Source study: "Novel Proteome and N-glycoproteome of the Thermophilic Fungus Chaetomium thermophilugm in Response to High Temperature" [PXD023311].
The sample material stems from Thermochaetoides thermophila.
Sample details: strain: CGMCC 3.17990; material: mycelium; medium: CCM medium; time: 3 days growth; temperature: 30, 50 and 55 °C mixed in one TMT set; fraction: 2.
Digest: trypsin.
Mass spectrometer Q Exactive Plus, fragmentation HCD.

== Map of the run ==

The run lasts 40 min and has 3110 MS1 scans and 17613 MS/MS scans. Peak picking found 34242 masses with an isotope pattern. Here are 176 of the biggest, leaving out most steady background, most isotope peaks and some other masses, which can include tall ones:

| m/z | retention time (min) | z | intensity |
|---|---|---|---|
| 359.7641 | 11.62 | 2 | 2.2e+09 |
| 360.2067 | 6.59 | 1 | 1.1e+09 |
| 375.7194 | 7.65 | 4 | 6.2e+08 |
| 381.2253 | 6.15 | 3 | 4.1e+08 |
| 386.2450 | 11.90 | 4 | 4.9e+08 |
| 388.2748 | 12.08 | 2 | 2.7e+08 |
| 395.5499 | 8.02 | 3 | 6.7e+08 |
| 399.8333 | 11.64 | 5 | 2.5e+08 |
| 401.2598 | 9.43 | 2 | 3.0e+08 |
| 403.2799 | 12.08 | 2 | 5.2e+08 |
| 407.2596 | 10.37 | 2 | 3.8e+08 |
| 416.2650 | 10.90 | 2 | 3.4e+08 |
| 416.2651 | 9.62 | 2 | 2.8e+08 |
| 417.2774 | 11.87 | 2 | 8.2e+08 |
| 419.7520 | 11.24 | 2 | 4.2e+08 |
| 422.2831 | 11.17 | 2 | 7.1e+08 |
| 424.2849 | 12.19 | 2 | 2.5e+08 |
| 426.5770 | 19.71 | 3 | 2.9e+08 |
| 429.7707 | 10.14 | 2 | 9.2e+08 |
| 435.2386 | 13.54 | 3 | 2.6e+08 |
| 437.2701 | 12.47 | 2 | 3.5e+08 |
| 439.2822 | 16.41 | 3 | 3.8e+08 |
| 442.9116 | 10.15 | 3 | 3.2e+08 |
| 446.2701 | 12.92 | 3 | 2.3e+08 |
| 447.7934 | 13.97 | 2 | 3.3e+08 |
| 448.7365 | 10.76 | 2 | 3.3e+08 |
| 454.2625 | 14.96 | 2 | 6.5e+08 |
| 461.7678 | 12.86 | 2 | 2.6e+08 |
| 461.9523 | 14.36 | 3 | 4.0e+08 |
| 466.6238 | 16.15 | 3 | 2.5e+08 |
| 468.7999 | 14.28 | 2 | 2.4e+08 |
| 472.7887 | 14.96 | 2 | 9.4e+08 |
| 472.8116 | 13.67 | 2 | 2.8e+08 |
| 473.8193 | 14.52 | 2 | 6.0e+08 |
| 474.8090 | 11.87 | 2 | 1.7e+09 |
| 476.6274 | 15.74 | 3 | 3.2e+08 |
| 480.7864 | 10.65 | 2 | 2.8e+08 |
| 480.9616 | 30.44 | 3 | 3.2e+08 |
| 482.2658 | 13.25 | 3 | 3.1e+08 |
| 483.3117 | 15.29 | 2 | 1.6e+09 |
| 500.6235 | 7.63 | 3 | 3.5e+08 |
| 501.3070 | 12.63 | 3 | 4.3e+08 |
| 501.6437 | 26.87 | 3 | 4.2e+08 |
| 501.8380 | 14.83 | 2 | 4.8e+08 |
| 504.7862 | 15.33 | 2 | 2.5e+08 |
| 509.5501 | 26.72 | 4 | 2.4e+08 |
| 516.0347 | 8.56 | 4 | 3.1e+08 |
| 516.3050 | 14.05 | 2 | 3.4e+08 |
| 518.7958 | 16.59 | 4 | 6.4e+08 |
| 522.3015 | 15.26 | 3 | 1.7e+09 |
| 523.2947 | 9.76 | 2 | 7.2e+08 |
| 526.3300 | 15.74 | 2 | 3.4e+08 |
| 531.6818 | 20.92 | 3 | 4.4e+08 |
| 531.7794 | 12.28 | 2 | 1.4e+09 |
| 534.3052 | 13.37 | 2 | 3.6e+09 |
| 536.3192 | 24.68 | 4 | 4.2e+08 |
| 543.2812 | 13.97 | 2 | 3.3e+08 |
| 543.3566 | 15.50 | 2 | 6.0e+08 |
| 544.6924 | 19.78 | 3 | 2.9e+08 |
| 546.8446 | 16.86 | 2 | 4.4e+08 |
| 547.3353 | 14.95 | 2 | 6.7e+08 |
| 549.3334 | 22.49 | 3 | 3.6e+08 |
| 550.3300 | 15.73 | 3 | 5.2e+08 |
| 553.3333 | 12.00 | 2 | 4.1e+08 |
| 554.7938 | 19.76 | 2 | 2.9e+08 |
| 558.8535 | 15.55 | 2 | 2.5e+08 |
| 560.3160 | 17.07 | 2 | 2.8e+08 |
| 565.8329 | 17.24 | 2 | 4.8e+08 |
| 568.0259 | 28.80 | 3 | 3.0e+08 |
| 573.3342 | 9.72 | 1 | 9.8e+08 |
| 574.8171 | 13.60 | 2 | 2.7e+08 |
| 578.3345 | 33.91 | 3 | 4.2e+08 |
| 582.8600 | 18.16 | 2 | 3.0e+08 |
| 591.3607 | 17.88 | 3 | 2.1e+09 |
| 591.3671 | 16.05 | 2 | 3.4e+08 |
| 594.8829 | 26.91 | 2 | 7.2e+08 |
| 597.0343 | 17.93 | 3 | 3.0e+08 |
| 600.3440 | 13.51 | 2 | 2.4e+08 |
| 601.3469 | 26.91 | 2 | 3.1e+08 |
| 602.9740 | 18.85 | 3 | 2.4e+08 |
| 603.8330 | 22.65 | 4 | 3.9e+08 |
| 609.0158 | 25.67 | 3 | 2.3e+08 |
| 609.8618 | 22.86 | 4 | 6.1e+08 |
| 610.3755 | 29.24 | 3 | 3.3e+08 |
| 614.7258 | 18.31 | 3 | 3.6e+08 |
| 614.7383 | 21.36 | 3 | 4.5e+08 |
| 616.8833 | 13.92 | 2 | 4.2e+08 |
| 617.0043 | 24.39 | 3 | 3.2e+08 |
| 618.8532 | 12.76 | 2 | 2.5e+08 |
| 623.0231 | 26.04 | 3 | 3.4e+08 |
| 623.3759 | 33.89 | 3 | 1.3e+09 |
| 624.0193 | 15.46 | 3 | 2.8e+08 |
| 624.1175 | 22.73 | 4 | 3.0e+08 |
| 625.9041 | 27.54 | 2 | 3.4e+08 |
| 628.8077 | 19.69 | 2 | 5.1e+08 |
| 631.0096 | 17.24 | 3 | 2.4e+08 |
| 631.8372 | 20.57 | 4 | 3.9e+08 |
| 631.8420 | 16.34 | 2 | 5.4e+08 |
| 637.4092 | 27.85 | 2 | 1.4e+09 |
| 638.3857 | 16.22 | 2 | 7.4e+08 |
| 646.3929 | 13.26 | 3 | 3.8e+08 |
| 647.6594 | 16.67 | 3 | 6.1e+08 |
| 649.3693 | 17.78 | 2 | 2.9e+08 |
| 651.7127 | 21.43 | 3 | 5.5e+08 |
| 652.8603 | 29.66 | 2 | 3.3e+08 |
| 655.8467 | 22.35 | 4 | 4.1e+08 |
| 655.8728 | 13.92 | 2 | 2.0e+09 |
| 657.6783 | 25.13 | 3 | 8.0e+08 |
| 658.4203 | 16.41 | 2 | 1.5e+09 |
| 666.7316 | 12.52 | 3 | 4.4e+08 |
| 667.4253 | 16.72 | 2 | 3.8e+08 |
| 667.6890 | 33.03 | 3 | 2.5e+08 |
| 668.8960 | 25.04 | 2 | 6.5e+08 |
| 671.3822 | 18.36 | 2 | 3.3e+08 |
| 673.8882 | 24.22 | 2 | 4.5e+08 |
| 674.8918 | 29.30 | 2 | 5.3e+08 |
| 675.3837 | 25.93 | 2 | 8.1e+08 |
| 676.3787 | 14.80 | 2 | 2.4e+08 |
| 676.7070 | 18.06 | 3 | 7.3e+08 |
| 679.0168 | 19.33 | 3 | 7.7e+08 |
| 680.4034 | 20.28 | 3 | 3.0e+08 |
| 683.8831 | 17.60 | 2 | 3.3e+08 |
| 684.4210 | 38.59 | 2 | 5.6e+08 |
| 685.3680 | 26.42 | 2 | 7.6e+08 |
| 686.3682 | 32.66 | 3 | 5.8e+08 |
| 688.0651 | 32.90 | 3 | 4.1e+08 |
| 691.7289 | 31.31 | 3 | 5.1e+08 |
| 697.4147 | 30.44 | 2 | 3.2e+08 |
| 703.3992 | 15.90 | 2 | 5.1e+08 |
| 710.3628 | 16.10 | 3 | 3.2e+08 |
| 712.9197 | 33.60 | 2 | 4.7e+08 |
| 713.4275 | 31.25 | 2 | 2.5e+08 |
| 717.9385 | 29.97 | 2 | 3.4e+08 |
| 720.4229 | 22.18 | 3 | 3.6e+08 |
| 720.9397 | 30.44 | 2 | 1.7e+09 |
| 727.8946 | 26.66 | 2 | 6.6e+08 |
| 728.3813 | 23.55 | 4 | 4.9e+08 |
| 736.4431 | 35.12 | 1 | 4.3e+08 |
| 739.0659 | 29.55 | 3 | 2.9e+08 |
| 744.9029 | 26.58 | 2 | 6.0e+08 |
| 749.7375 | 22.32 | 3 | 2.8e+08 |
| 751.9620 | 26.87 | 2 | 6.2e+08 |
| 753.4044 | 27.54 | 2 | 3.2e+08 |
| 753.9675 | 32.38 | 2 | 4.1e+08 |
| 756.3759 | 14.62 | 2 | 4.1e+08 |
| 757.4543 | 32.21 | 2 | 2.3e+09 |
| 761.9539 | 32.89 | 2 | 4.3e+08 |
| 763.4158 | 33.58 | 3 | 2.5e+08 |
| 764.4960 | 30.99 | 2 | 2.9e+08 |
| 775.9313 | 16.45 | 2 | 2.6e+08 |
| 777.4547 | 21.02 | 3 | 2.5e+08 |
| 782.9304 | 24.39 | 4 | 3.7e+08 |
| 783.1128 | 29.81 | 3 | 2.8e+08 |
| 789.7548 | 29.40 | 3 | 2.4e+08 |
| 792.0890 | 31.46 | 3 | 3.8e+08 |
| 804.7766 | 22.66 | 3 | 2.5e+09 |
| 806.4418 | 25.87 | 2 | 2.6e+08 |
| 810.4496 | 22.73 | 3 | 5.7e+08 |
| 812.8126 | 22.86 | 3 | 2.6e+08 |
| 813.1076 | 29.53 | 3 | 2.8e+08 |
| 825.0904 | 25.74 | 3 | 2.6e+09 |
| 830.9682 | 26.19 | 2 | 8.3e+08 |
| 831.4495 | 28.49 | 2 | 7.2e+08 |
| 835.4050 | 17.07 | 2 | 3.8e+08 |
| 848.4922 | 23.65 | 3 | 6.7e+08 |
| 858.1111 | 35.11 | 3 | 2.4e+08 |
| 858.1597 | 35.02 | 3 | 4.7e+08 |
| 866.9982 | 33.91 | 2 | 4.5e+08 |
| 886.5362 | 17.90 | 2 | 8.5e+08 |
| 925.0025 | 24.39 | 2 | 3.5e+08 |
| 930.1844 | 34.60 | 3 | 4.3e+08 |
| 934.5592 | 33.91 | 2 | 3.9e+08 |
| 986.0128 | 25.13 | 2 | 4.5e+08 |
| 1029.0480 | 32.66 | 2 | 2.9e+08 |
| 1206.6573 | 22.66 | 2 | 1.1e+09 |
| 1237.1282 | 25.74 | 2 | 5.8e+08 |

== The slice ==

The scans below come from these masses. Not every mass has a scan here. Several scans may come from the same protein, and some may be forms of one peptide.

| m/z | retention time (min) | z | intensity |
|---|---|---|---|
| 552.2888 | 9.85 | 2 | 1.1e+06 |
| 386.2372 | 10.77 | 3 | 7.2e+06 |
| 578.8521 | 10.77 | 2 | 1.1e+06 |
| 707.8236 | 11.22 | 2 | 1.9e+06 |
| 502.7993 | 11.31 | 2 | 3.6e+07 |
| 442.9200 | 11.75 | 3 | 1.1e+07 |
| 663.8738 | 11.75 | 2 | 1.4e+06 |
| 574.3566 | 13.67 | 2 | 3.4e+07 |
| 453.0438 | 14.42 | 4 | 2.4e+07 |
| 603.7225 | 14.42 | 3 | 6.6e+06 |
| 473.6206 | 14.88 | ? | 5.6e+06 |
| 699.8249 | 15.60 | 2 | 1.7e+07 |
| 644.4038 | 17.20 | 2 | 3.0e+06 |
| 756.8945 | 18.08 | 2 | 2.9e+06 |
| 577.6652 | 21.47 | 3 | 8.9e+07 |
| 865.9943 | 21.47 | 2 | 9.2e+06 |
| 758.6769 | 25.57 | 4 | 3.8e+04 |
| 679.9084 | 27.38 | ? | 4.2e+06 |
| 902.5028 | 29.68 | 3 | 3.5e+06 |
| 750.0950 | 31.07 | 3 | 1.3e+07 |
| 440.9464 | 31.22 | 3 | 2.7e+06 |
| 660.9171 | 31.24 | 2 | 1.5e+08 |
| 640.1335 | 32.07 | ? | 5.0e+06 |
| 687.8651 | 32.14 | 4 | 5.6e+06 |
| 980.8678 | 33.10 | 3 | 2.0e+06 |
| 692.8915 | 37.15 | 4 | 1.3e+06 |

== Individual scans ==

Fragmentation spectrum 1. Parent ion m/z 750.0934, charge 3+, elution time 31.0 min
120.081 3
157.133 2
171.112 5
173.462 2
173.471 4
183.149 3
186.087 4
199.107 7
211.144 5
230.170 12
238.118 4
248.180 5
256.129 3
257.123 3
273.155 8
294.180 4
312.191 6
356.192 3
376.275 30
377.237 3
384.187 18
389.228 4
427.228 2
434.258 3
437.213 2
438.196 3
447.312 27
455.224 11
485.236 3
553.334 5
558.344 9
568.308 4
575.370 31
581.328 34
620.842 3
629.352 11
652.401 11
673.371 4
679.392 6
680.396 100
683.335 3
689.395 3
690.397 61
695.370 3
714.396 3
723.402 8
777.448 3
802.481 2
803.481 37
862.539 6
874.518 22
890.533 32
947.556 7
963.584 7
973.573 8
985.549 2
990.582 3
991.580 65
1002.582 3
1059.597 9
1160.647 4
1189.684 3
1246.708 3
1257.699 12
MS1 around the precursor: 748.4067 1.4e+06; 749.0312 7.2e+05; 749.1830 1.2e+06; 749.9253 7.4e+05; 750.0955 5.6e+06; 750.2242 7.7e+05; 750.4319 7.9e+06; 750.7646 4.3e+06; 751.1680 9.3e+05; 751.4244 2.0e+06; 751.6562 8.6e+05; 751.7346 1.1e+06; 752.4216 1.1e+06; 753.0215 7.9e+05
Assigned peaks: imm(F) 120.081, internal-TP-CO 171.112, internal-PL-CO 183.149, internal-GQ 186.087, internal-TP 199.107, internal-PL 211.144, intact tag 230.170, internal-PTG-H2O 238.118, internal-PTG 256.129, internal-GQA 257.123, internal-PLT-H2O 294.180, internal-PLT 312.191, y1 376.275, b1 377.237, internal-PTGQ 384.187, b2 434.258, y2 447.312, internal-PTGQA 455.224, a3 553.334, y3-NH3 558.344, internal-PTGQAI 568.308, y3 575.370, b3 581.328, y10-NH3²⁺ 620.842, y10²⁺ 629.352, a4 652.401, y4-NH3 673.371, b4 680.396, y4 690.397, b5 777.448, y5 803.481, a6 862.539, y6 874.518, b6 890.533, a7 963.584, b7-H2O 973.573, y7-NH3 985.549, b7 991.580, y7 1002.582, y8 1059.597, y9 1160.647, b9 1189.684, b10 1246.708, y10 1257.699
Rank 1: [+229.1629]-FGFVPLTPTGQAIDQAK[+229.1629]
How sure: confident, 99%
Source protein: UDP-glucose-glycoprotein glucosyltransferase-like protein (CTHT_0048990, G0SB58, Chaetomium thermophilum)

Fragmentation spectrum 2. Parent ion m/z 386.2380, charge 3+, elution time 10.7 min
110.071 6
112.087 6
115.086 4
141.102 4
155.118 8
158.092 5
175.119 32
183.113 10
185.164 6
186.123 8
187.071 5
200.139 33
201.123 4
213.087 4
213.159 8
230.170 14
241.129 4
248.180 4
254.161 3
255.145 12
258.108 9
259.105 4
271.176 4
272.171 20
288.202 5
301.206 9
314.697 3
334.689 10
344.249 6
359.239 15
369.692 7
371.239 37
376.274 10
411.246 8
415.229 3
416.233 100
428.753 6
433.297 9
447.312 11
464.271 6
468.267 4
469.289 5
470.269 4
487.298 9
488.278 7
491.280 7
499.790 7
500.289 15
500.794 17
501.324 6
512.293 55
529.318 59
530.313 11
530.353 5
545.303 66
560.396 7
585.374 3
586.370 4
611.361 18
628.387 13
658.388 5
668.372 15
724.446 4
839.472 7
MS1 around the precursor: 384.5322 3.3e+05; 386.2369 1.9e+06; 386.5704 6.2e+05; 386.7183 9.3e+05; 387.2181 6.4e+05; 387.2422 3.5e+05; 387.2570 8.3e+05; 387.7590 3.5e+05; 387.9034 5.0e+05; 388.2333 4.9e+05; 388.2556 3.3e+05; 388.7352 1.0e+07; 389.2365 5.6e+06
Assigned peaks: imm(R-NH3) 112.087, y1-NH3 158.092, y1 175.119, internal-VT-H2O 183.113, internal-LV-CO 185.164, internal-VT 201.123, internal-LV 213.159, intact tag 230.170, y2-H2O 254.161, y2-NH3 255.145, y2 272.171, b1 301.206, y5²⁺ 314.697, y6²⁺ 371.239, y3-NH3 411.246, b2 416.233, y7²⁺ 428.753, a3 501.324, y4-NH3 512.293, b3 529.318, y5-NH3 611.361, b4 628.387, y6-NH3 724.446, y7-NH3 839.472
Rank 1: [+229.1629]-ADLVTRPR
How sure: confident, 99%
Source protein: Uncharacterized protein (CTHT_0017220, G0S2H2, Chaetomium thermophilum)

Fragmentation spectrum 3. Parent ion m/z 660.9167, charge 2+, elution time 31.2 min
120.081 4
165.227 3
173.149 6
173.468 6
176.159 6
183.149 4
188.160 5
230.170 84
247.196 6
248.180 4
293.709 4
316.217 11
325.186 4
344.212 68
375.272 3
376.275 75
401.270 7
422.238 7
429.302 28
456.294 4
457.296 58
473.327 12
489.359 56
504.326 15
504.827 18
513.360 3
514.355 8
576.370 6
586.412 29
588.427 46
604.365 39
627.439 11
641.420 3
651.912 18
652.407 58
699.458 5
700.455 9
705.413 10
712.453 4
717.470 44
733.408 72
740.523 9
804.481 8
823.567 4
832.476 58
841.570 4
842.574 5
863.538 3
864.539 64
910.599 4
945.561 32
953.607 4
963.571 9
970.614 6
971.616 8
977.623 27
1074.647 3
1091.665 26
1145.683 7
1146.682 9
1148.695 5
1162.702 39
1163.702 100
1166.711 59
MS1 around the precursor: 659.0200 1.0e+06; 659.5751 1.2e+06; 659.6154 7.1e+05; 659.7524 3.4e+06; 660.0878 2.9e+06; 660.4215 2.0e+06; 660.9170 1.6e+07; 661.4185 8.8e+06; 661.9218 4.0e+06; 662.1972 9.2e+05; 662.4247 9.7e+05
Assigned peaks: imm(F) 120.081, intact tag 230.170, y1 376.275, a2 429.302, b2 457.296, y2 489.359, a3 576.370, y3 588.427, b3 604.365, p-H2O²⁺ 651.912, p-NH3²⁺ 652.407, y4-H2O 699.458, a4 705.413, y4 717.470, b4 733.408, a5 804.481, b5 832.476, y5 864.539, b6 945.561
Rank 1: [+229.1629]-INFEVIK[+229.1629]
How sure: leaning, 65%
Competing matches: [+229.1629]-IFNEVIK[+229.1629], doubtful, 5%; other, doubtful, 30%
The peaks leave doubt about the order of one residue pair.

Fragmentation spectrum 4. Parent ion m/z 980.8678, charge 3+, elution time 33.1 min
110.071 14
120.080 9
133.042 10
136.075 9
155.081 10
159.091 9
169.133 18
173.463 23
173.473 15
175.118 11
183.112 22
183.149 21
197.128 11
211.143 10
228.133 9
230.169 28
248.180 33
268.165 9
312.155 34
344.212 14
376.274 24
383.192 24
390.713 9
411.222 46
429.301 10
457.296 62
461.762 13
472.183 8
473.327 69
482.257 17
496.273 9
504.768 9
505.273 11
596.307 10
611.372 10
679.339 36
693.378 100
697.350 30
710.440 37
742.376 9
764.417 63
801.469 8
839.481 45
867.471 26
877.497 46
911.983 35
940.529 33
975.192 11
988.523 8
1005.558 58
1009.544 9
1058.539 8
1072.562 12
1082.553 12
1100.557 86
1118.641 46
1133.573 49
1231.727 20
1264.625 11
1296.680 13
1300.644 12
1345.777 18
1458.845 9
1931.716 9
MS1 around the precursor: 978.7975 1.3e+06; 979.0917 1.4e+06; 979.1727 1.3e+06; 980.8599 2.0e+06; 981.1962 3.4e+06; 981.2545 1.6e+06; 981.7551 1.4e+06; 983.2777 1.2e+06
Assigned peaks: imm(H) 110.071, imm(C(cam)) 133.042, internal-PG 155.081, internal-PV-CO 169.133, y1 175.118, internal-IP-CO 183.149, internal-PV 197.128, internal-IP 211.143, internal-LN 228.133, intact tag 230.169, internal-IPG 268.165, internal-PVD 312.155, b1 344.212, internal-PGVE 383.192, a2 429.301, b2 457.296, internal-C[+57.0215]PVD 472.183, internal-PVDAL 496.273, b4 611.372, y7 693.378, b5 710.440, y8 764.417, b6 839.481, y9 877.497, b7 940.529, p-NH3³⁺ 975.192, y10-NH3 988.523, y10 1005.558, a8 1072.562, b8-H2O 1082.553, b8 1100.557, y11 1118.641, y12 1231.727, b10 1296.680, y13 1345.777, y14 1458.845
Rank 1: [+229.1629]-NIPGVETC[+57.0215]PVDALNLLQLAPGGHLGR
How sure: confident, 99%
Source protein: 60S ribosomal protein L4-like protein (CTHT_0061540, G0SFC3, Chaetomium thermophilum)

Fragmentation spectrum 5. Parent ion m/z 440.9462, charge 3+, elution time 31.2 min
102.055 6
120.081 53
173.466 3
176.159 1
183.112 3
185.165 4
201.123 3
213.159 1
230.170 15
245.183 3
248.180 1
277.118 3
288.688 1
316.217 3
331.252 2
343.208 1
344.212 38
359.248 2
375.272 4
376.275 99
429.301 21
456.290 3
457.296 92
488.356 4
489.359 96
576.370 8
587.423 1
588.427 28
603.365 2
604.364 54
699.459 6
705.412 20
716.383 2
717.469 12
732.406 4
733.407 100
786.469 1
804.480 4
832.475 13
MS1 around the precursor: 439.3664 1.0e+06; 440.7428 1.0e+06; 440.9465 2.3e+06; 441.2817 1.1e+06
Assigned peaks: imm(E) 102.055, imm(F) 120.081, internal-VI-CO 185.165, internal-VI 213.159, intact tag 230.170, y2²⁺ 245.183, y1-NH3 359.248, y1 376.275, y2 489.359, a3 576.370, y3 588.427, b3 604.364, y4-H2O 699.459, a4 705.412, b4-NH3 716.383, y4 717.469, b4 733.407, a5 804.480, b5 832.475
Rank 1: [+229.1629]-IFNEVIK[+229.1629]
How sure: tentative, 55%
Competing matches: [+229.1629]-IFNEVLK[+229.1629], doubtful, 35%
These differ only by I and L, which have the same mass.
Source protein: UDP-glucose-glycoprotein glucosyltransferase-like protein (CTHT_0048990, G0SB58, Chaetomium thermophilum)

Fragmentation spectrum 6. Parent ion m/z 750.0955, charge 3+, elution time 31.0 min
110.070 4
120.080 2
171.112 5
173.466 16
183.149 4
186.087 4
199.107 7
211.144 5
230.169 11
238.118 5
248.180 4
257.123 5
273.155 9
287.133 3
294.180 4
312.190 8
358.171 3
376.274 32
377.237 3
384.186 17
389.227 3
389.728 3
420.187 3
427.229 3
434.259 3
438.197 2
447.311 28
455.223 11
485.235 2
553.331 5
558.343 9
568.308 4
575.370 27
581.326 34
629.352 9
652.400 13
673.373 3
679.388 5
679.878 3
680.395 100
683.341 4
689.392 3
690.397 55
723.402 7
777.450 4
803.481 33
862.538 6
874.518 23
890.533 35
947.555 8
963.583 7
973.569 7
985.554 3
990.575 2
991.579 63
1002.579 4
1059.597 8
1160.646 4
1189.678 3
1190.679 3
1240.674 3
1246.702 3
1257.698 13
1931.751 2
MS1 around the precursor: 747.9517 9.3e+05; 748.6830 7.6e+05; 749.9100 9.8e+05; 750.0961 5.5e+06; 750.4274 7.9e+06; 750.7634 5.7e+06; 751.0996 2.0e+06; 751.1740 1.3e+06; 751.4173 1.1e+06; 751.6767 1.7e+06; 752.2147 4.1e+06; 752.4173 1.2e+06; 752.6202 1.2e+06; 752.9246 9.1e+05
The same precursor as scan 1 and at about the same time. The peaks in common include scan 1's y4, y5, y6, y7, y8, y9, y10 and y10²⁺.
Assigned peaks: imm(F) 120.080, internal-TP-CO 171.112, internal-PL-CO 183.149, internal-GQ 186.087, internal-TP 199.107, internal-PL 211.144, intact tag 230.169, internal-GQA 257.123, internal-TGQ 287.133, internal-PLT-H2O 294.180, internal-PLT 312.190, internal-TGQA 358.171, y1 376.274, b1 377.237, internal-PTGQ 384.186, b2 434.259, y2 447.311, internal-PTGQA 455.223, a3 553.331, y3-NH3 558.343, internal-PTGQAI 568.308, y3 575.370, b3 581.326, y10²⁺ 629.352, a4 652.400, y4-NH3 673.373, y11²⁺ 679.878, b4 680.395, y4 690.397, b5 777.450, y5 803.481, a6 862.538, y6 874.518, b6 890.533, a7 963.583, b7-H2O 973.569, y7-NH3 985.554, b7 991.579, y7 1002.579, y8 1059.597, y9 1160.646, b9 1189.678, b9+i 1190.679, y10-NH3 1240.674, b10 1246.702, y10 1257.698
Rank 1: [+229.1629]-FGFVPLTPTGQAIDQAK[+229.1629]
How sure: confident, 99%
Source protein: UDP-glucose-glycoprotein glucosyltransferase-like protein (CTHT_0048990, G0SB58, Chaetomium thermophilum)

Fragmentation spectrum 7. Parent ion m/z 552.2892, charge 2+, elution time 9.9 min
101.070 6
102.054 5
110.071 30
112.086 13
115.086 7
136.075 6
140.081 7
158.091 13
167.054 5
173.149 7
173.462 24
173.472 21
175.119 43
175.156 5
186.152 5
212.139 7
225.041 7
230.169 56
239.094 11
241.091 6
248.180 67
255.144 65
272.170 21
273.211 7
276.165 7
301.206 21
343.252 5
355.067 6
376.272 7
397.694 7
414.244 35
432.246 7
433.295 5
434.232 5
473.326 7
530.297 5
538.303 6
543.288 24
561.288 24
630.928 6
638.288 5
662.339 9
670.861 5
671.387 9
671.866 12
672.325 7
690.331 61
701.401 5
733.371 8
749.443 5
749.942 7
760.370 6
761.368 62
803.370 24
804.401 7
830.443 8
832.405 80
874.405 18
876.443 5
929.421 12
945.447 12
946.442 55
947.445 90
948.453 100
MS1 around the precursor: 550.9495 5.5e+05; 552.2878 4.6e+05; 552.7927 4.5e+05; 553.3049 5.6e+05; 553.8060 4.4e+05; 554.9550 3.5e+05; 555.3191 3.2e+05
Assigned peaks: imm(E) 102.054, imm(R-NH3) 112.086, y1-NH3 158.091, y1 175.119, intact tag 230.169, y2-NH3 255.144, y2 272.170, a1 273.211, b1 301.206, y4 414.244, b2 432.246, y5 543.288, b3 561.288, a4 662.339, y6 672.325, b4 690.331, a5 733.371, b5 761.368, y7 803.370, b6 832.405
Rank 1: [+229.1629]-AMEEAAPR
How sure: confident, 99%
Source protein: Uncharacterized protein (CTHT_0059890, G0SEW0, Chaetomium thermophilum)

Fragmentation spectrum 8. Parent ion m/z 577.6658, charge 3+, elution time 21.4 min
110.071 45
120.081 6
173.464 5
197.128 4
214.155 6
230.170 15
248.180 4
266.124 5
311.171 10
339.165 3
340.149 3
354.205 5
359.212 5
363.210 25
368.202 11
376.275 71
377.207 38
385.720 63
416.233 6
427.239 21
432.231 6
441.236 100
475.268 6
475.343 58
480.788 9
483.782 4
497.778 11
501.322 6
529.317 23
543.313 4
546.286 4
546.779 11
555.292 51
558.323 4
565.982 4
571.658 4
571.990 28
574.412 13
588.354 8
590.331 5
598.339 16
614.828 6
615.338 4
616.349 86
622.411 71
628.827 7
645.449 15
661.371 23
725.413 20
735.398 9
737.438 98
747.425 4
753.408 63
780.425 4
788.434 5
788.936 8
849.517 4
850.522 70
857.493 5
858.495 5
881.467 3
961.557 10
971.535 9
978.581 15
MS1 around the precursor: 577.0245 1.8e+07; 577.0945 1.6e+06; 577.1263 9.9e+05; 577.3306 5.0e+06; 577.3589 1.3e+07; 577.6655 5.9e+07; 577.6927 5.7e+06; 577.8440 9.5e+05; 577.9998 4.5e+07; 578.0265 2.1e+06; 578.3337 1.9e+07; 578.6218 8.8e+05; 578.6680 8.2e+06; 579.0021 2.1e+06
Assigned peaks: imm(H) 110.071, imm(F) 120.081, intact tag 230.170, internal-HQ 266.124, b1 359.212, b5-H2O²⁺ 368.202, y1 376.275, b5²⁺ 377.207, b2 416.233, b6-H2O²⁺ 432.231, b6²⁺ 441.236, y2 475.343, y6-H2O²⁺ 480.788, b7²⁺ 497.778, a3 501.322, b3 529.317, b8-H2O²⁺ 546.286, b8-NH3²⁺ 546.779, b8²⁺ 555.292, y7²⁺ 558.323, p-H2O³⁺ 571.658, p-NH3³⁺ 571.990, a4 588.354, b4-H2O 598.339, b4 616.349, y3 622.411, b9²⁺ 628.827, a5 725.413, b5-H2O 735.398, y4 737.438, b5 753.408, y5 850.522, b6 881.467, y6-NH3 961.557, y6 978.581
Rank 1: [+229.1629]-EGLSHQLDFVK[+229.1629]
How sure: confident, 99%
Source protein: Sterol 24-C-methyltransferase (CTHT_0006340, G0RYD9, Chaetomium thermophilum)
Another precursor seems to contribute: [+229.1629]-ASTTAPVNIAVVK[+229.1629] (3+), giving y3 574.412, b4 590.331, y4 645.449, b5 661.371, b7 857.493, b8 971.535

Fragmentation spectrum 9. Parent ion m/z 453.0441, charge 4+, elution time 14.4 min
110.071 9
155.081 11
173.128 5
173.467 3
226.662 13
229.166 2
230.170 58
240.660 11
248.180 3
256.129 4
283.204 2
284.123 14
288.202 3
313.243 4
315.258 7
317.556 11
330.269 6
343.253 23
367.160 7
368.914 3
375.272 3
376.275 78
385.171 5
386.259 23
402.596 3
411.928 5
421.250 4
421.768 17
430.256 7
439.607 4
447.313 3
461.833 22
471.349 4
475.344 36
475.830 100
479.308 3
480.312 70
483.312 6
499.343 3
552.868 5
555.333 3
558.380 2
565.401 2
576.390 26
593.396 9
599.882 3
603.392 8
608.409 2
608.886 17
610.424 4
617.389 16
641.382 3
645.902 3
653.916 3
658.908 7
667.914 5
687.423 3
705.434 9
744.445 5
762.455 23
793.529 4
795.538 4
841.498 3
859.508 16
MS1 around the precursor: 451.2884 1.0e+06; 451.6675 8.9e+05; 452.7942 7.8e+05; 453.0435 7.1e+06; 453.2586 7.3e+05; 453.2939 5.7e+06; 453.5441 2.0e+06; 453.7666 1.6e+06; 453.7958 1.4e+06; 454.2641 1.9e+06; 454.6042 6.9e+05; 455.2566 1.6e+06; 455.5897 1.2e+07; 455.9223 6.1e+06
Assigned peaks: imm(H) 110.071, internal-PG 155.081, intact tag 230.170, b2²⁺ 240.660, internal-PGE 284.123, a1 315.258, b4³⁺ 317.556, b1 343.253, b6³⁺ 368.914, y1 376.275, internal-PGET 385.171, b7³⁺ 411.928, y6-H2O²⁺ 421.250, y6²⁺ 430.256, internal-IK[+229.1629] 471.349, y2 475.344, b4²⁺ 475.830, b2 480.312, b6²⁺ 552.868, y3-H2O 558.380, a3 565.401, y3 576.390, b3 593.396, y7-H2O²⁺ 599.882, internal-HIK[+229.1629] 608.409, y7²⁺ 608.886, b7²⁺ 617.389, internal-K[+229.1629]PGE 641.382, b8-H2O²⁺ 658.908, b8²⁺ 667.914, y4-H2O 687.423, y4 705.434, y5-H2O 744.445, y5 762.455, y6-H2O 841.498, y6 859.508
Rank 1: [+229.1629]-LHIK[+229.1629]PGETVK[+229.1629]
How sure: confident, 99%
Source protein: Beta-glucosidase cel3A (CTHT_0022080, G0S404, Chaetomium thermophilum)

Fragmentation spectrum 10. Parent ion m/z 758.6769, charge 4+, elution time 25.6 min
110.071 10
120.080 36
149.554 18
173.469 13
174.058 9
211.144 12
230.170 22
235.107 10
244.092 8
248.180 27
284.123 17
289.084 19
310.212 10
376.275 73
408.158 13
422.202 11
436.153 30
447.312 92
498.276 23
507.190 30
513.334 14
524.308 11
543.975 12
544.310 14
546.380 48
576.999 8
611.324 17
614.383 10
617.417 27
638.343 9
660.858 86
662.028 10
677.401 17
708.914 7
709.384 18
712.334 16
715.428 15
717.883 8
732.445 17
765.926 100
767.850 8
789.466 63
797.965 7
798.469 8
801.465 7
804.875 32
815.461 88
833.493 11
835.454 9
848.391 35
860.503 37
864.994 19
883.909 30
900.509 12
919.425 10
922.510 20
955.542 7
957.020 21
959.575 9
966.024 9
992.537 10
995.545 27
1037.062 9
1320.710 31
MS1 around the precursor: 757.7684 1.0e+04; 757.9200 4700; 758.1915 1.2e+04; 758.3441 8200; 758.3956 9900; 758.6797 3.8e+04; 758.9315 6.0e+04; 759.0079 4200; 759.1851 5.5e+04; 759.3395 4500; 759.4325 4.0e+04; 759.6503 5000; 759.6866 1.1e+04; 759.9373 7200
Assigned peaks: imm(H) 110.071, internal-PL 211.144, intact tag 230.170, internal-AGD 244.092, internal-VPL 310.212, y1 376.275, y2 447.312, b7²⁺ 498.276, internal-PLVVD 524.308, y3 546.380, b9²⁺ 611.324, y4 617.417, b10²⁺ 660.858, b11²⁺ 709.384, y5 732.445, b12²⁺ 765.926, y6 789.466, b13²⁺ 815.461, y7 860.503, b14²⁺ 864.994, b15²⁺ 922.510, b16-H2O²⁺ 957.020, y8 959.575, b16²⁺ 966.024, b17-H2O²⁺ 992.537, b7 995.545, b18²⁺ 1037.062, b10 1320.710
Rank 1: [+229.1629]-GH[+57.0215]QVSTVPEVPLVVDSAAVAGDAVAK[+229.1629]
How sure: leaning, 65%
Competing matches: other, doubtful, 35%
Source protein: 60S ribosomal protein L4-like protein (CTHT_0061540, G0SFC3, Chaetomium thermophilum), if the peptide is right

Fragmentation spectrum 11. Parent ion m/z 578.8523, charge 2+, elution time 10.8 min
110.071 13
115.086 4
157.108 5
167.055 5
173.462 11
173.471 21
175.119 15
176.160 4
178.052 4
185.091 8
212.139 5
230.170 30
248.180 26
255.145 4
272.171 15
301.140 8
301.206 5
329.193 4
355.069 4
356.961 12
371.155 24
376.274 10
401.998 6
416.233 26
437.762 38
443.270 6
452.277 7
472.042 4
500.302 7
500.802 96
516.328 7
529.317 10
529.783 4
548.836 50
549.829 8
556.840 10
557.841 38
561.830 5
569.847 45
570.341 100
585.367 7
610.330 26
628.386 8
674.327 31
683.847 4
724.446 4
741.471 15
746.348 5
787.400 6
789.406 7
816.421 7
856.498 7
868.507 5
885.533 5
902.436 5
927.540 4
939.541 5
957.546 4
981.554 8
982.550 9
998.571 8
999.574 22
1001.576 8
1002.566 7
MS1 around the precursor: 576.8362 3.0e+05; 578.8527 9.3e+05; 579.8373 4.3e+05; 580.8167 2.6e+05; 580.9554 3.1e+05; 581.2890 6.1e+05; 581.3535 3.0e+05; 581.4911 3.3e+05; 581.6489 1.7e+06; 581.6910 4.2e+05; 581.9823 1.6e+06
Same neutral mass as scan 2, at another charge and at about the same time. Shared peaks include scan 2's b1, b2, b3, b4, y1 and y2.
Assigned peaks: y1-H2O 157.108, y1 175.119, intact tag 230.170, y2-NH3 255.145, y2 272.171, b1 301.206, b2 416.233, b6²⁺ 443.270, b3 529.317, p-H2O²⁺ 569.847, p-NH3²⁺ 570.341, b4 628.386, y6-NH3 724.446, y6 741.471, y7 856.498, b6-NH3 868.507, b6 885.533
Rank 1: [+229.1629]-ADLVTRPR
How sure: confident, 99%
Source protein: Uncharacterized protein (CTHT_0017220, G0S2H2, Chaetomium thermophilum)

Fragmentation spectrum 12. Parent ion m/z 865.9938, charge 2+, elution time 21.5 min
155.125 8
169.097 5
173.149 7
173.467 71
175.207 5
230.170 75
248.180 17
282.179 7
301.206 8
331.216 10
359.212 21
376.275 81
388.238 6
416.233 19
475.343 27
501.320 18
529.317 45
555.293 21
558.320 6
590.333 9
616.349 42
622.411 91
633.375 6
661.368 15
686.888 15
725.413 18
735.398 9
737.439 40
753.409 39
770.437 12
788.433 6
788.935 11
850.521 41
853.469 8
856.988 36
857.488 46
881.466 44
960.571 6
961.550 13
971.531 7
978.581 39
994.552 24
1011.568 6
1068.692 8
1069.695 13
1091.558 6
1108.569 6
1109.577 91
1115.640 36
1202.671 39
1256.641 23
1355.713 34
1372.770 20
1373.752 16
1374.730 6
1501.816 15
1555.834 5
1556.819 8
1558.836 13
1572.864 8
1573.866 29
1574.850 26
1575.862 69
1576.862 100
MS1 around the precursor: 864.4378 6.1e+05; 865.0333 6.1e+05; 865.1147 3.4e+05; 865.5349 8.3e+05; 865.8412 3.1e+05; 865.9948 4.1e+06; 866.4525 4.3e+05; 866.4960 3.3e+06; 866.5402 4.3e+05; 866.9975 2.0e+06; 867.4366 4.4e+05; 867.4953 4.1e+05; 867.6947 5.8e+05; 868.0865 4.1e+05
Same neutral mass as scan 8, at another charge and at about the same time. Shared peaks include scan 8's b8²⁺, y1, y2, y3, y4, y5, y6 and y7²⁺.
Assigned peaks: intact tag 230.170, a1 331.216, b1 359.212, y1 376.275, a2 388.238, b2 416.233, y2 475.343, a3 501.320, b3 529.317, b8²⁺ 555.293, y7²⁺ 558.320, b4 616.349, y3 622.411, y10²⁺ 686.888, a5 725.413, b5-H2O 735.398, y4 737.439, b5 753.409, y5 850.521, a6 853.469, p-H2O²⁺ 856.988, p-NH3²⁺ 857.488, b6 881.466, y6-H2O 960.571, y6-NH3 961.550, y6 978.581, b7 994.552, b8-H2O 1091.558, b8 1109.577, y7 1115.640, y8 1202.671, b9 1256.641, b10 1355.713, y10 1372.770
Rank 1: [+229.1629]-EGLSHQLDFVK[+229.1629]
How sure: confident, 99%
Source protein: Sterol 24-C-methyltransferase (CTHT_0006340, G0RYD9, Chaetomium thermophilum)
Another precursor seems to contribute: [+229.1629]-ASTTAPVNIAVVK[+229.1629] (2+), giving b4 590.333, b5 661.368, b8 971.531, y8 1068.692

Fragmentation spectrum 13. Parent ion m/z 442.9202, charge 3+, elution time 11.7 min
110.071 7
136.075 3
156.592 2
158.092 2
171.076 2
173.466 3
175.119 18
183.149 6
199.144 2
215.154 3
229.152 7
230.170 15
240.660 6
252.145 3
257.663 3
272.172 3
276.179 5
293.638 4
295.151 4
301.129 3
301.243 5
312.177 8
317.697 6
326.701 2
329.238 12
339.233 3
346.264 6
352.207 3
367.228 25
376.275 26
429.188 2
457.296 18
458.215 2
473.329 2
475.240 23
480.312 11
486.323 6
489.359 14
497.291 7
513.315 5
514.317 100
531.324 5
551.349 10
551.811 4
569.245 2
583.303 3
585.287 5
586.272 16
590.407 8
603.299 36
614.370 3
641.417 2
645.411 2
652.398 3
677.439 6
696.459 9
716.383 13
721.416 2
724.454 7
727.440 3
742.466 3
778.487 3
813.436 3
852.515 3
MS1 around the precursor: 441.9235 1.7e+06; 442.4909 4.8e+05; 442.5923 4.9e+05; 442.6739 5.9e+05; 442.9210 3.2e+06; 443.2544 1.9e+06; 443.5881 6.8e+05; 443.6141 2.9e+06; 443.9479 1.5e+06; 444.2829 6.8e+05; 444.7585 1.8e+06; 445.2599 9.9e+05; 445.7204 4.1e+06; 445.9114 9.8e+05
Assigned peaks: imm(H) 110.071, imm(Y) 136.075, y2²⁺ 156.592, y1-NH3 158.092, y1 175.119, intact tag 230.170, y4-NH3²⁺ 293.638, y2-NH3 295.151, internal-YH 301.129, a1 301.243, y2 312.177, b1 329.238, internal-QYH 429.188, b2 457.296, y3-NH3 458.215, y3 475.240, a3 486.323, b3-NH3 497.291, b3 514.317, y4-H2O 585.287, y4-NH3 586.272, y4 603.299, a5 696.459, y5 716.383, b5 724.454, y6 813.436, b6 852.515
Rank 1: [+229.1629]-VQGPIQYHR
How sure: confident, 99%
Source protein: NADH:flavin oxidoreductase/NADH oxidase N-terminal domain-containing protein (CTHT_0052870, G0SDS9, Chaetomium thermophilum)
Another precursor seems to contribute: [+229.1629]-HLATSTIK[+229.1629] (3+), giving y1 376.275, b2 480.312, y2 489.359, b3 551.349, y3 590.407, b4 652.398, y4 677.439, y5 778.487

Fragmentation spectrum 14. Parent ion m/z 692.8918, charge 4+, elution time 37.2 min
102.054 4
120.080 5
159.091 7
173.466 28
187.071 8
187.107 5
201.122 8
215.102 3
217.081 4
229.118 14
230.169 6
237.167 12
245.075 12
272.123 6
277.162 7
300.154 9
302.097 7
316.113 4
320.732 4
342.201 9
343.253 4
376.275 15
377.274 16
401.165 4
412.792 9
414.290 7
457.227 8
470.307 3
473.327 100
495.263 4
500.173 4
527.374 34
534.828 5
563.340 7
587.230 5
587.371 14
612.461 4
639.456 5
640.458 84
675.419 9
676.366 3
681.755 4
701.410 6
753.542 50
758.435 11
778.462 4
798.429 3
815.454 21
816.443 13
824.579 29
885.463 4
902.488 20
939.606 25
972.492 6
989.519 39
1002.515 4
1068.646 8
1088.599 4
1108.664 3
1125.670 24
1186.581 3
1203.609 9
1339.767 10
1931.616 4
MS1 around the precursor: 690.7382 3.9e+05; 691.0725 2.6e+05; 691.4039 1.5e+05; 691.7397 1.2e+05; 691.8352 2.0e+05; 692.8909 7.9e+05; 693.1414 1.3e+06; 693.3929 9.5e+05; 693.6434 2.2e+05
Assigned peaks: imm(E) 102.054, internal-AD 187.071, internal-VS 187.107, internal-DL-CO 201.122, internal-VD 215.102, internal-DE-CO 217.081, internal-DL 229.118, intact tag 230.169, y2²⁺ 237.167, internal-DE 245.075, internal-GVD 272.123, internal-LAD 300.154, internal-DEG 302.097, internal-ADE 316.113, internal-DLL 342.201, b1 343.253, y1 376.275, internal-DEGV 401.165, b2 414.290, internal-DLLD 457.227, y2 473.327, y8²⁺ 495.263, b3 527.374, y3 587.371, a4 612.461, b4 640.458, y4 701.410, b5 753.542, y5 758.435, y6-NH3 798.429, y6 815.454, b6 824.579, y7-NH3 885.463, y7 902.488, b7 939.606, y8-NH3 972.492, y8 989.519, b8 1068.646, b9 1125.670, y10-NH3 1186.581, y10 1203.609, b11 1339.767
Rank 1: [+229.1629]-LALLLADEGVDLLDVSSGGNNPK[+229.1629]
How sure: confident, 99%
Source protein: NADH:flavin oxidoreductase/NADH oxidase N-terminal domain-containing protein (CTHT_0052870, G0SDS9, Chaetomium thermophilum)

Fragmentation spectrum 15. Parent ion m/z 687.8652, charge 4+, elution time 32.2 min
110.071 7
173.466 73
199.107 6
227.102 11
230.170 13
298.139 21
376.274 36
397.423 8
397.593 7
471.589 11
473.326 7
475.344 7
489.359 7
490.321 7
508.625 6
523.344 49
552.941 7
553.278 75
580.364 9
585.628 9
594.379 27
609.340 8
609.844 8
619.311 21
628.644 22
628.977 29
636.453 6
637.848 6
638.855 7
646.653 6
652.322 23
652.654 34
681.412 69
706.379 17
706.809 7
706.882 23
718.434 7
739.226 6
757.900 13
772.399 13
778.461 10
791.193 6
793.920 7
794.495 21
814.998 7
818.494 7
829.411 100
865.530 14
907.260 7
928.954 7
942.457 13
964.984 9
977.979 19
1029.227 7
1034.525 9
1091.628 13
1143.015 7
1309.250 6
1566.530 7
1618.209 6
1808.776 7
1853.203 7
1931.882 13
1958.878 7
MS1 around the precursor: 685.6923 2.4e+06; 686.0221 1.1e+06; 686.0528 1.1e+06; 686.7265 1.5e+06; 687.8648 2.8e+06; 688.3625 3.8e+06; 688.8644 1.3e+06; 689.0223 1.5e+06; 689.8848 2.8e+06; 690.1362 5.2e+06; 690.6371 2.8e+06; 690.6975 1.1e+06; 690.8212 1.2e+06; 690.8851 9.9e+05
Assigned peaks: imm(H) 110.071, internal-PE-CO 199.107, internal-PE 227.102, intact tag 230.170, internal-PEA 298.139, y1 376.274, b2 490.321, y2 523.344, b12³⁺ 553.278, b13³⁺ 585.628, y3 594.379, b8²⁺ 609.340, b8²⁺+i 609.844, b14³⁺ 628.644, b14³⁺+i 628.977, b9²⁺ 637.848, b15³⁺ 652.322, b15³⁺+i 652.654, y4 681.412, b10²⁺ 706.379, b10²⁺+i 706.882, b4 718.434, y5 794.495, b12²⁺ 829.411, y6 865.530, b14²⁺ 942.457, b15²⁺ 977.979, b16²⁺ 1034.525, y8 1091.628
Rank 1: [+229.1629]-FLEVLRDDGHMDPEALSAFK[+229.1629]
How sure: confident, 99%
Source protein: UDP-glucose-glycoprotein glucosyltransferase-like protein (CTHT_0048990, G0SB58, Chaetomium thermophilum)

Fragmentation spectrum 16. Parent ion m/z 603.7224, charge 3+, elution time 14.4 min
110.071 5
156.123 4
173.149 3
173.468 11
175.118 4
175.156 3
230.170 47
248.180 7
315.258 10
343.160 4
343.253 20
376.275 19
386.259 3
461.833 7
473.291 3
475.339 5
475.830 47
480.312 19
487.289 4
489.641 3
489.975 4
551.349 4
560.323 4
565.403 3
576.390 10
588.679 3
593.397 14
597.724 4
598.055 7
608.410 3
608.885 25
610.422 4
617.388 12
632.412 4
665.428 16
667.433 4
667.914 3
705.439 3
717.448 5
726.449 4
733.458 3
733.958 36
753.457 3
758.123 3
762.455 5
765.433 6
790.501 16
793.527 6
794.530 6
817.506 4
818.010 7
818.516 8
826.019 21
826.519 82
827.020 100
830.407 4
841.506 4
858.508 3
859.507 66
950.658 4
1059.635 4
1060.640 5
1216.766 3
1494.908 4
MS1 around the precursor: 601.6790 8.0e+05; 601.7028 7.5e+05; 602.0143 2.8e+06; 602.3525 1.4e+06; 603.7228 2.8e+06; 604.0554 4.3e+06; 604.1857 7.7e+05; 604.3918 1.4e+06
Same neutral mass as scan 9, in a different charge state and at about the same time. Shared peaks include that scan's b8²⁺, y1, y2, y3, y4, y5, y6 and y7²⁺.
Assigned peaks: imm(H) 110.071, intact tag 230.170, a1 315.258, b1 343.253, y1 376.275, y2 475.339, b4²⁺ 475.830, b2 480.312, y9³⁺ 489.641, y9³⁺+i 489.975, a3 565.403, y3 576.390, b3 593.397, p-H2O³⁺ 597.724, p-H2O³⁺+i 598.055, internal-HIK[+229.1629] 608.410, y7²⁺ 608.885, b7²⁺ 617.388, y8²⁺ 665.428, b8²⁺ 667.914, y4 705.439, b9²⁺ 717.448, y9²⁺ 733.958, y5 762.455, y6 859.507, b4 950.658, y7 1216.766
Rank 1: [+229.1629]-LHIK[+229.1629]PGETVK[+229.1629]
How sure: confident, 99%
Source protein: Beta-glucosidase cel3A (CTHT_0022080, G0S404, Chaetomium thermophilum)

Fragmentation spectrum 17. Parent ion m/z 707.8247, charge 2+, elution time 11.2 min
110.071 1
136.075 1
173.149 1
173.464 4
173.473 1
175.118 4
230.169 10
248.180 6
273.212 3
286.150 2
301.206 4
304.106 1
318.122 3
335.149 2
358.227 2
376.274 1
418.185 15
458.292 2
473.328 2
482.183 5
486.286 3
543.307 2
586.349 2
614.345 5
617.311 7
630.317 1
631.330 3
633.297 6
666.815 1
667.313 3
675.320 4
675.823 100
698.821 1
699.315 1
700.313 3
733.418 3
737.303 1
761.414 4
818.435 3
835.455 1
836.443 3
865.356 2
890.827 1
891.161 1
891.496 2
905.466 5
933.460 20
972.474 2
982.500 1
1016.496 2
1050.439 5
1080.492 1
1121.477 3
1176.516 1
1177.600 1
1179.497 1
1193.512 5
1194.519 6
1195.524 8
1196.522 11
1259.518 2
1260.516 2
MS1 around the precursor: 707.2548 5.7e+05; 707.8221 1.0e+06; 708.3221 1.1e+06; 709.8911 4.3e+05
Assigned peaks: y1 175.118, intact tag 230.169, a1 273.212, b1 301.206, y2-NH3 318.122, y2 335.149, b2 358.227, y3-CH4SO 418.185, a3 458.292, y3 482.183, b3 486.286, b4 543.307, a5 586.349, b5 614.345, p-CH4SO²⁺ 675.823, p-H2O²⁺ 698.821, p-NH3²⁺ 699.315, a6 733.418, y6-CH4SO 737.303, b6 761.414, b7 818.435, y8-CH4SO 865.356, a8 905.466, b8 933.460, b9-CH4SO 1016.496, y10-CH4SO 1050.439, b9 1080.492
Rank 1: [+229.1629]-AGQGAFGN[+0.9840]M[+15.9949]C[+57.0215]R
How sure: confident, 99%
Source protein: 60S ribosomal protein L4-like protein (CTHT_0061540, G0SFC3, Chaetomium thermophilum)

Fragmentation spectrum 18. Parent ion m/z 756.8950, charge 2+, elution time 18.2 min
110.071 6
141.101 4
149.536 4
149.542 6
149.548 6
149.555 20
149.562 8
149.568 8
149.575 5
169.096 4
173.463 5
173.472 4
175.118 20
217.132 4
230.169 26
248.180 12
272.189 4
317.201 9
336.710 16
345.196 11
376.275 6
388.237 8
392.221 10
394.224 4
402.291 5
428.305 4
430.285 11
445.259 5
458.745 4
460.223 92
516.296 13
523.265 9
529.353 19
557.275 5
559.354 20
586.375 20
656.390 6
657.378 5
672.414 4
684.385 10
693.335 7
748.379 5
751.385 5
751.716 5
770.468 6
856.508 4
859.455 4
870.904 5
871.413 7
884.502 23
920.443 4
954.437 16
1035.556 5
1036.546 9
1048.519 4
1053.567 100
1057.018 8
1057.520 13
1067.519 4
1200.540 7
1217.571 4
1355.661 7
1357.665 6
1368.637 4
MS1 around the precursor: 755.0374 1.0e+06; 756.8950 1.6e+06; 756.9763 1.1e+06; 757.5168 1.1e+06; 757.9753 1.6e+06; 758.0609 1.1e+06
Assigned peaks: internal-PA-CO 141.101, internal-PA 169.096, y1 175.118, intact tag 230.169, a1 317.201, b1 345.196, b2 460.223, b3 557.275, y5 559.354, p-NH3²⁺ 748.379, y8 859.455, b7 954.437, y10-H2O 1035.556, y10-NH3 1036.546, y10 1053.567, b8 1067.519
Rank 1: [+229.1629]-DDPPANDILSAR
How sure: confident, 99%
Source protein: Zn(2)-C6 fungal-type domain-containing protein (CTHT_0050850, G0SD53, Chaetomium thermophilum)
Another precursor seems to contribute: [+229.1629]-SIVGPSNPAGDEEDEVLRR (3+), giving b2 430.285, b3 529.353, b4 586.375, y5 672.414, b7 884.502, y10 1217.571

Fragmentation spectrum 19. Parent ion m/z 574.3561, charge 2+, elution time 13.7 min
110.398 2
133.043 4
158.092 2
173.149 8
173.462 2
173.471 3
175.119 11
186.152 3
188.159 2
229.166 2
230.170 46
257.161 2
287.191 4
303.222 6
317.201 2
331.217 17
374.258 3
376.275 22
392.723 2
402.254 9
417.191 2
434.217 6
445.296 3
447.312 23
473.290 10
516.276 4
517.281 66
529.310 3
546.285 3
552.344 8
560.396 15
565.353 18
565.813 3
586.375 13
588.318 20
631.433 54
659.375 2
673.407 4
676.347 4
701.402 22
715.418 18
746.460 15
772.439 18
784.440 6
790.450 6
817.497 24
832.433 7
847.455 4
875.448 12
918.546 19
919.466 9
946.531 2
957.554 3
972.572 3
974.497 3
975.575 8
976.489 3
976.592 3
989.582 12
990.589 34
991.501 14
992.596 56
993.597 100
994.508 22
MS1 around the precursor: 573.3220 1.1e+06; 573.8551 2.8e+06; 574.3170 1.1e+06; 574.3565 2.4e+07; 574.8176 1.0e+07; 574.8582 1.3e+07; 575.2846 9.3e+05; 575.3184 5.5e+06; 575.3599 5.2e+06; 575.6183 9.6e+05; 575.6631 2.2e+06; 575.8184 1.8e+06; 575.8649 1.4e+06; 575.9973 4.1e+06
Assigned peaks: intact tag 230.170, a1 303.222, b1 331.217, a2 374.258, y1 376.275, b2 402.254, y2 447.312, b3 517.281, y3 560.396, p-H2O²⁺ 565.353, b4 588.318, y4 631.433, a5 673.407, b5 701.402, y5 746.460, b6 772.439, y6 817.497
Rank 1: [+229.1629]-TADALAK[+229.1629]
How sure: confident, 99%
Source protein: Sterol 24-C-methyltransferase (CTHT_0006340, G0RYD9, Chaetomium thermophilum)
Another precursor seems to contribute: [+229.1629]-SGVIEC[+57.0215]VR (2+), giving y1 175.119, y3 434.217, b3 473.290, b4 586.375, y5 676.347, b5 715.418, y7 832.433, b6 875.448

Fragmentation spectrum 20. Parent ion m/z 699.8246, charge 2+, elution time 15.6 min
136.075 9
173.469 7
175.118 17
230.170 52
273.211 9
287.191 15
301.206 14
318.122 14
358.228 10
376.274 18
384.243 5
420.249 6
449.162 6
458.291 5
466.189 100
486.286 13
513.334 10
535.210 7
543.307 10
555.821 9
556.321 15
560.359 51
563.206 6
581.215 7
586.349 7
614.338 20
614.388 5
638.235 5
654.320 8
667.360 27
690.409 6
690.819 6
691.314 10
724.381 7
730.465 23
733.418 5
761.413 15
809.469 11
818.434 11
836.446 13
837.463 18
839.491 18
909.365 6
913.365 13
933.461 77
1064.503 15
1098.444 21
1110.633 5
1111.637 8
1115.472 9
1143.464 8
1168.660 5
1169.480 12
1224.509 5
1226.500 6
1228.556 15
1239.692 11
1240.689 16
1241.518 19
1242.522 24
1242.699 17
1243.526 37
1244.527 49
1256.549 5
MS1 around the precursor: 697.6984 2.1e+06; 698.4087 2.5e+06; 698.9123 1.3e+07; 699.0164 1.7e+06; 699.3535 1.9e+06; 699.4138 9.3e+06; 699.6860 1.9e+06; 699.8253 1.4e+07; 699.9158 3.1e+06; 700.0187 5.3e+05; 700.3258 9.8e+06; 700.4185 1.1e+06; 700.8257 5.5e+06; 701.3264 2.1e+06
Compared with scan 17, the neutral mass is about 16.00 Da lighter. Shared peaks include scan 17's b1, b2, b3, b4, b6, b7, b8 and y1. Moved by the same mass: scan 17's b9 to 1064.503, y3 to 466.189.
Assigned peaks: y1 175.118, intact tag 230.170, a1 273.211, b1 301.206, y2-NH3 318.122, b2 358.228, y3-NH3 449.162, a3 458.291, y3 466.189, b3 486.286, b4 543.307, y4-H2O 563.206, y4 581.215, y5 638.235, p-H2O²⁺ 690.819, p-NH3²⁺ 691.314, a6 733.418, b6 761.413, b7 818.434, y8 913.365, b8 933.461, b9 1064.503, y10 1098.444
Rank 1: [+229.1629]-AGQGAFGN[+0.9840]MC[+57.0215]R
How sure: confident, 99%
Source protein: 60S ribosomal protein L4-like protein (CTHT_0061540, G0SFC3, Chaetomium thermophilum)

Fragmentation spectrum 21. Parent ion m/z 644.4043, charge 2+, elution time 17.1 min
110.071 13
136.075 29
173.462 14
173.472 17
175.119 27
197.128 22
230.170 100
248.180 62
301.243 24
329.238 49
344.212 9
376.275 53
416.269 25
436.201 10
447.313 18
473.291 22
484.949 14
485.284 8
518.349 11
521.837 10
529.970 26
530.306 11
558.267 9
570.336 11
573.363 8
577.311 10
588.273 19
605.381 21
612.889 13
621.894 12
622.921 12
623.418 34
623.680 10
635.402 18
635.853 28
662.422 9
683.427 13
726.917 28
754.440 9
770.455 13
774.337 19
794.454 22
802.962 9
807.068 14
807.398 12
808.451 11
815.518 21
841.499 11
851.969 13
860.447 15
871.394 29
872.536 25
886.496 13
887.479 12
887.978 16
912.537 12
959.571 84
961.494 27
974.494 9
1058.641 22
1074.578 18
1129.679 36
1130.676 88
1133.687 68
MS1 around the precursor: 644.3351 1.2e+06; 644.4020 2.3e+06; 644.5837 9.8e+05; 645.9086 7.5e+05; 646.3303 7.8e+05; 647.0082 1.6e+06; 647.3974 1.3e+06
Assigned peaks: intact tag 230.170, a1 301.243, b1 329.238, y1 376.275, b2 416.269, y2 447.313, b3 473.291, y3 518.349, y4 605.381, p-H2O²⁺ 635.402, b5 683.427, b6 770.455, y6 815.518, b7 841.499, y7 872.536, b8 912.537, y8 959.571
Rank 1: [+229.1629]-VSGPLSAAK[+229.1629]
How sure: confident, 99%
Source protein: UDP-glucose-glycoprotein glucosyltransferase-like protein (CTHT_0048990, G0SB58, Chaetomium thermophilum)

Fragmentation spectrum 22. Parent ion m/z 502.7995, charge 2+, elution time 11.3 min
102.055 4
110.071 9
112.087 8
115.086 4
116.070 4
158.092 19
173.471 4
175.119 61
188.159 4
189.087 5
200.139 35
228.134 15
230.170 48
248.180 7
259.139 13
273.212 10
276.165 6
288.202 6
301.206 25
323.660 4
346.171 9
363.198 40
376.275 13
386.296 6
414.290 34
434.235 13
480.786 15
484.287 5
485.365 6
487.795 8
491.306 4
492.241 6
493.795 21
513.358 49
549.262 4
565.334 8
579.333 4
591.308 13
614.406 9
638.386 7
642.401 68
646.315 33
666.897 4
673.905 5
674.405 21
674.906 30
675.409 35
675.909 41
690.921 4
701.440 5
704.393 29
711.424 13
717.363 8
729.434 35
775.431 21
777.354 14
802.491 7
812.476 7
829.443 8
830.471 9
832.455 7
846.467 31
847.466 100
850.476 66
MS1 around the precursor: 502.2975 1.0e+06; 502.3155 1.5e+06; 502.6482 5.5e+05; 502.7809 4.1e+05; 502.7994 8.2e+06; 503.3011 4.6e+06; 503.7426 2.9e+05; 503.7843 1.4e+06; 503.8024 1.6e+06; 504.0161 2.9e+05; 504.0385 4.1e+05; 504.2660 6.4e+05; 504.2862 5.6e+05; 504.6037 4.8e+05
Assigned peaks: imm(E) 102.055, imm(R-NH3) 112.087, y1-NH3 158.092, y1 175.119, internal-ST 189.087, intact tag 230.170, y2-NH3 259.139, a1 273.212, y2 276.165, b1 301.206, y3-NH3 346.171, y3 363.198, a2 386.296, b2 414.290, a3 485.365, y4 492.241, p-H2O²⁺ 493.795, b3 513.358, y5 591.308, a4 614.406, b4 642.401, a5 701.440, y6 704.393, b5-H2O 711.424, b5 729.434, b6-H2O 812.476
Rank 1: [+229.1629]-ALVESTR
How sure: confident, 99%
Source protein: Zn(2)-C6 fungal-type domain-containing protein (CTHT_0050850, G0SD53, Chaetomium thermophilum)

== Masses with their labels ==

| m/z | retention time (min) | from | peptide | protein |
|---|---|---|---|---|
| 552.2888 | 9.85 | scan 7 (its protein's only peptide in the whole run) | [+229.1629]-AMEEAAPR | Uncharacterized protein (G0SEW0) (rests on one peptide) |
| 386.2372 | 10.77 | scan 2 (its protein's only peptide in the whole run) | [+229.1629]-ADLVTRPR | Uncharacterized protein (G0S2H2) (rests on one peptide) |
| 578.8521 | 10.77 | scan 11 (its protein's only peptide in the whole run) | [+229.1629]-ADLVTRPR | Uncharacterized protein (G0S2H2) (rests on one peptide) |
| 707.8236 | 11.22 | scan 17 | [+229.1629]-AGQGAFGN[+0.9840]M[+15.9949]C[+57.0215]R | 60S ribosomal protein L4-like protein (G0SFC3) |
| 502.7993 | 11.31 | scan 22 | [+229.1629]-ALVESTR | Zn(2)-C6 fungal-type domain-containing protein (G0SD53) |
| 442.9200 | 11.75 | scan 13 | [+229.1629]-VQGPIQYHR | NADH:flavin oxidoreductase/NADH oxidase N-terminal domain-containing protein (G0SDS9) |
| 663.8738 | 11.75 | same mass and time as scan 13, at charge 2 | [+229.1629]-VQGPIQYHR | NADH:flavin oxidoreductase/NADH oxidase N-terminal domain-containing protein (G0SDS9) |
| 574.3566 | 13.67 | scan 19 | [+229.1629]-TADALAK[+229.1629] | Sterol 24-C-methyltransferase (G0RYD9) |
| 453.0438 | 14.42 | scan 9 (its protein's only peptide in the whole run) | [+229.1629]-LHIK[+229.1629]PGETVK[+229.1629] | Beta-glucosidase cel3A (G0S404) (rests on one peptide) |
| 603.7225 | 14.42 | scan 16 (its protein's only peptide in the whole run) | [+229.1629]-LHIK[+229.1629]PGETVK[+229.1629] | Beta-glucosidase cel3A (G0S404) (rests on one peptide) |
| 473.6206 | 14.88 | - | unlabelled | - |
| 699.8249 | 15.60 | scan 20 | [+229.1629]-AGQGAFGN[+0.9840]MC[+57.0215]R | 60S ribosomal protein L4-like protein (G0SFC3) |
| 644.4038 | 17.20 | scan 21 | [+229.1629]-VSGPLSAAK[+229.1629] | UDP-glucose-glycoprotein glucosyltransferase-like protein (G0SB58) |
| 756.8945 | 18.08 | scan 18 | [+229.1629]-DDPPANDILSAR | Zn(2)-C6 fungal-type domain-containing protein (G0SD53) |
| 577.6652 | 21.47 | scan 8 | [+229.1629]-EGLSHQLDFVK[+229.1629] | Sterol 24-C-methyltransferase (G0RYD9) |
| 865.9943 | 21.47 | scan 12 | [+229.1629]-EGLSHQLDFVK[+229.1629] | Sterol 24-C-methyltransferase (G0RYD9) |
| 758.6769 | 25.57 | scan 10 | [+229.1629]-GH[+57.0215]QVSTVPEVPLVVDSAAVAGDAVAK[+229.1629] (uncertain) | 60S ribosomal protein L4-like protein (G0SFC3), if the peptide is right |
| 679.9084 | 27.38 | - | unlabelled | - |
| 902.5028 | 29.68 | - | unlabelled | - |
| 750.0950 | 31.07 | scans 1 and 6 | [+229.1629]-FGFVPLTPTGQAIDQAK[+229.1629] | UDP-glucose-glycoprotein glucosyltransferase-like protein (G0SB58) |
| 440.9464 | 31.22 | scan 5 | [+229.1629]-IFNEVIK[+229.1629] (I or L uncertain) | UDP-glucose-glycoprotein glucosyltransferase-like protein (G0SB58) |
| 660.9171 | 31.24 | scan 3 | [+229.1629]-INFEVIK[+229.1629] (uncertain) | - |
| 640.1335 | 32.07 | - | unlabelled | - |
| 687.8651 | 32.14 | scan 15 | [+229.1629]-FLEVLRDDGHMDPEALSAFK[+229.1629] | UDP-glucose-glycoprotein glucosyltransferase-like protein (G0SB58) |
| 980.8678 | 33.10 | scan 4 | [+229.1629]-NIPGVETC[+57.0215]PVDALNLLQLAPGGHLGR | 60S ribosomal protein L4-like protein (G0SFC3) |
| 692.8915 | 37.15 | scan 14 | [+229.1629]-LALLLADEGVDLLDVSSGGNNPK[+229.1629] | NADH:flavin oxidoreductase/NADH oxidase N-terminal domain-containing protein (G0SDS9) |

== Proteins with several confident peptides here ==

- Scans 1, 5, 6, 15 and 21: 4 peptides of UDP-glucose-glycoprotein glucosyltransferase-like protein (CTHT_0048990, G0SB58, Chaetomium thermophilum). These scans cover residues 85-104, 499-515, 549-555 and 853-861 of its 1509 residues.
- Scans 4, 17 and 20: 2 peptides of 60S ribosomal protein L4-like protein (CTHT_0061540, G0SFC3, Chaetomium thermophilum). These scans cover residues 86-96 and 228-253 of its 365 residues. Scan 10 may belong here too.
- Scans 8, 12 and 19: 2 peptides of Sterol 24-C-methyltransferase (CTHT_0006340, G0RYD9, Chaetomium thermophilum). These scans cover residues 177-187 and 349-355 of its 382 residues.
- Scans 13 and 14: 2 peptides of NADH:flavin oxidoreductase/NADH oxidase N-terminal domain-containing protein (CTHT_0052870, G0SDS9, Chaetomium thermophilum). These scans cover residues 297-319 and 402-410 of its 419 residues.
- Scans 18 and 22: 2 peptides of Zn(2)-C6 fungal-type domain-containing protein (CTHT_0050850, G0SD53, Chaetomium thermophilum). These scans cover residues 871-882 and 939-945 of its 1236 residues.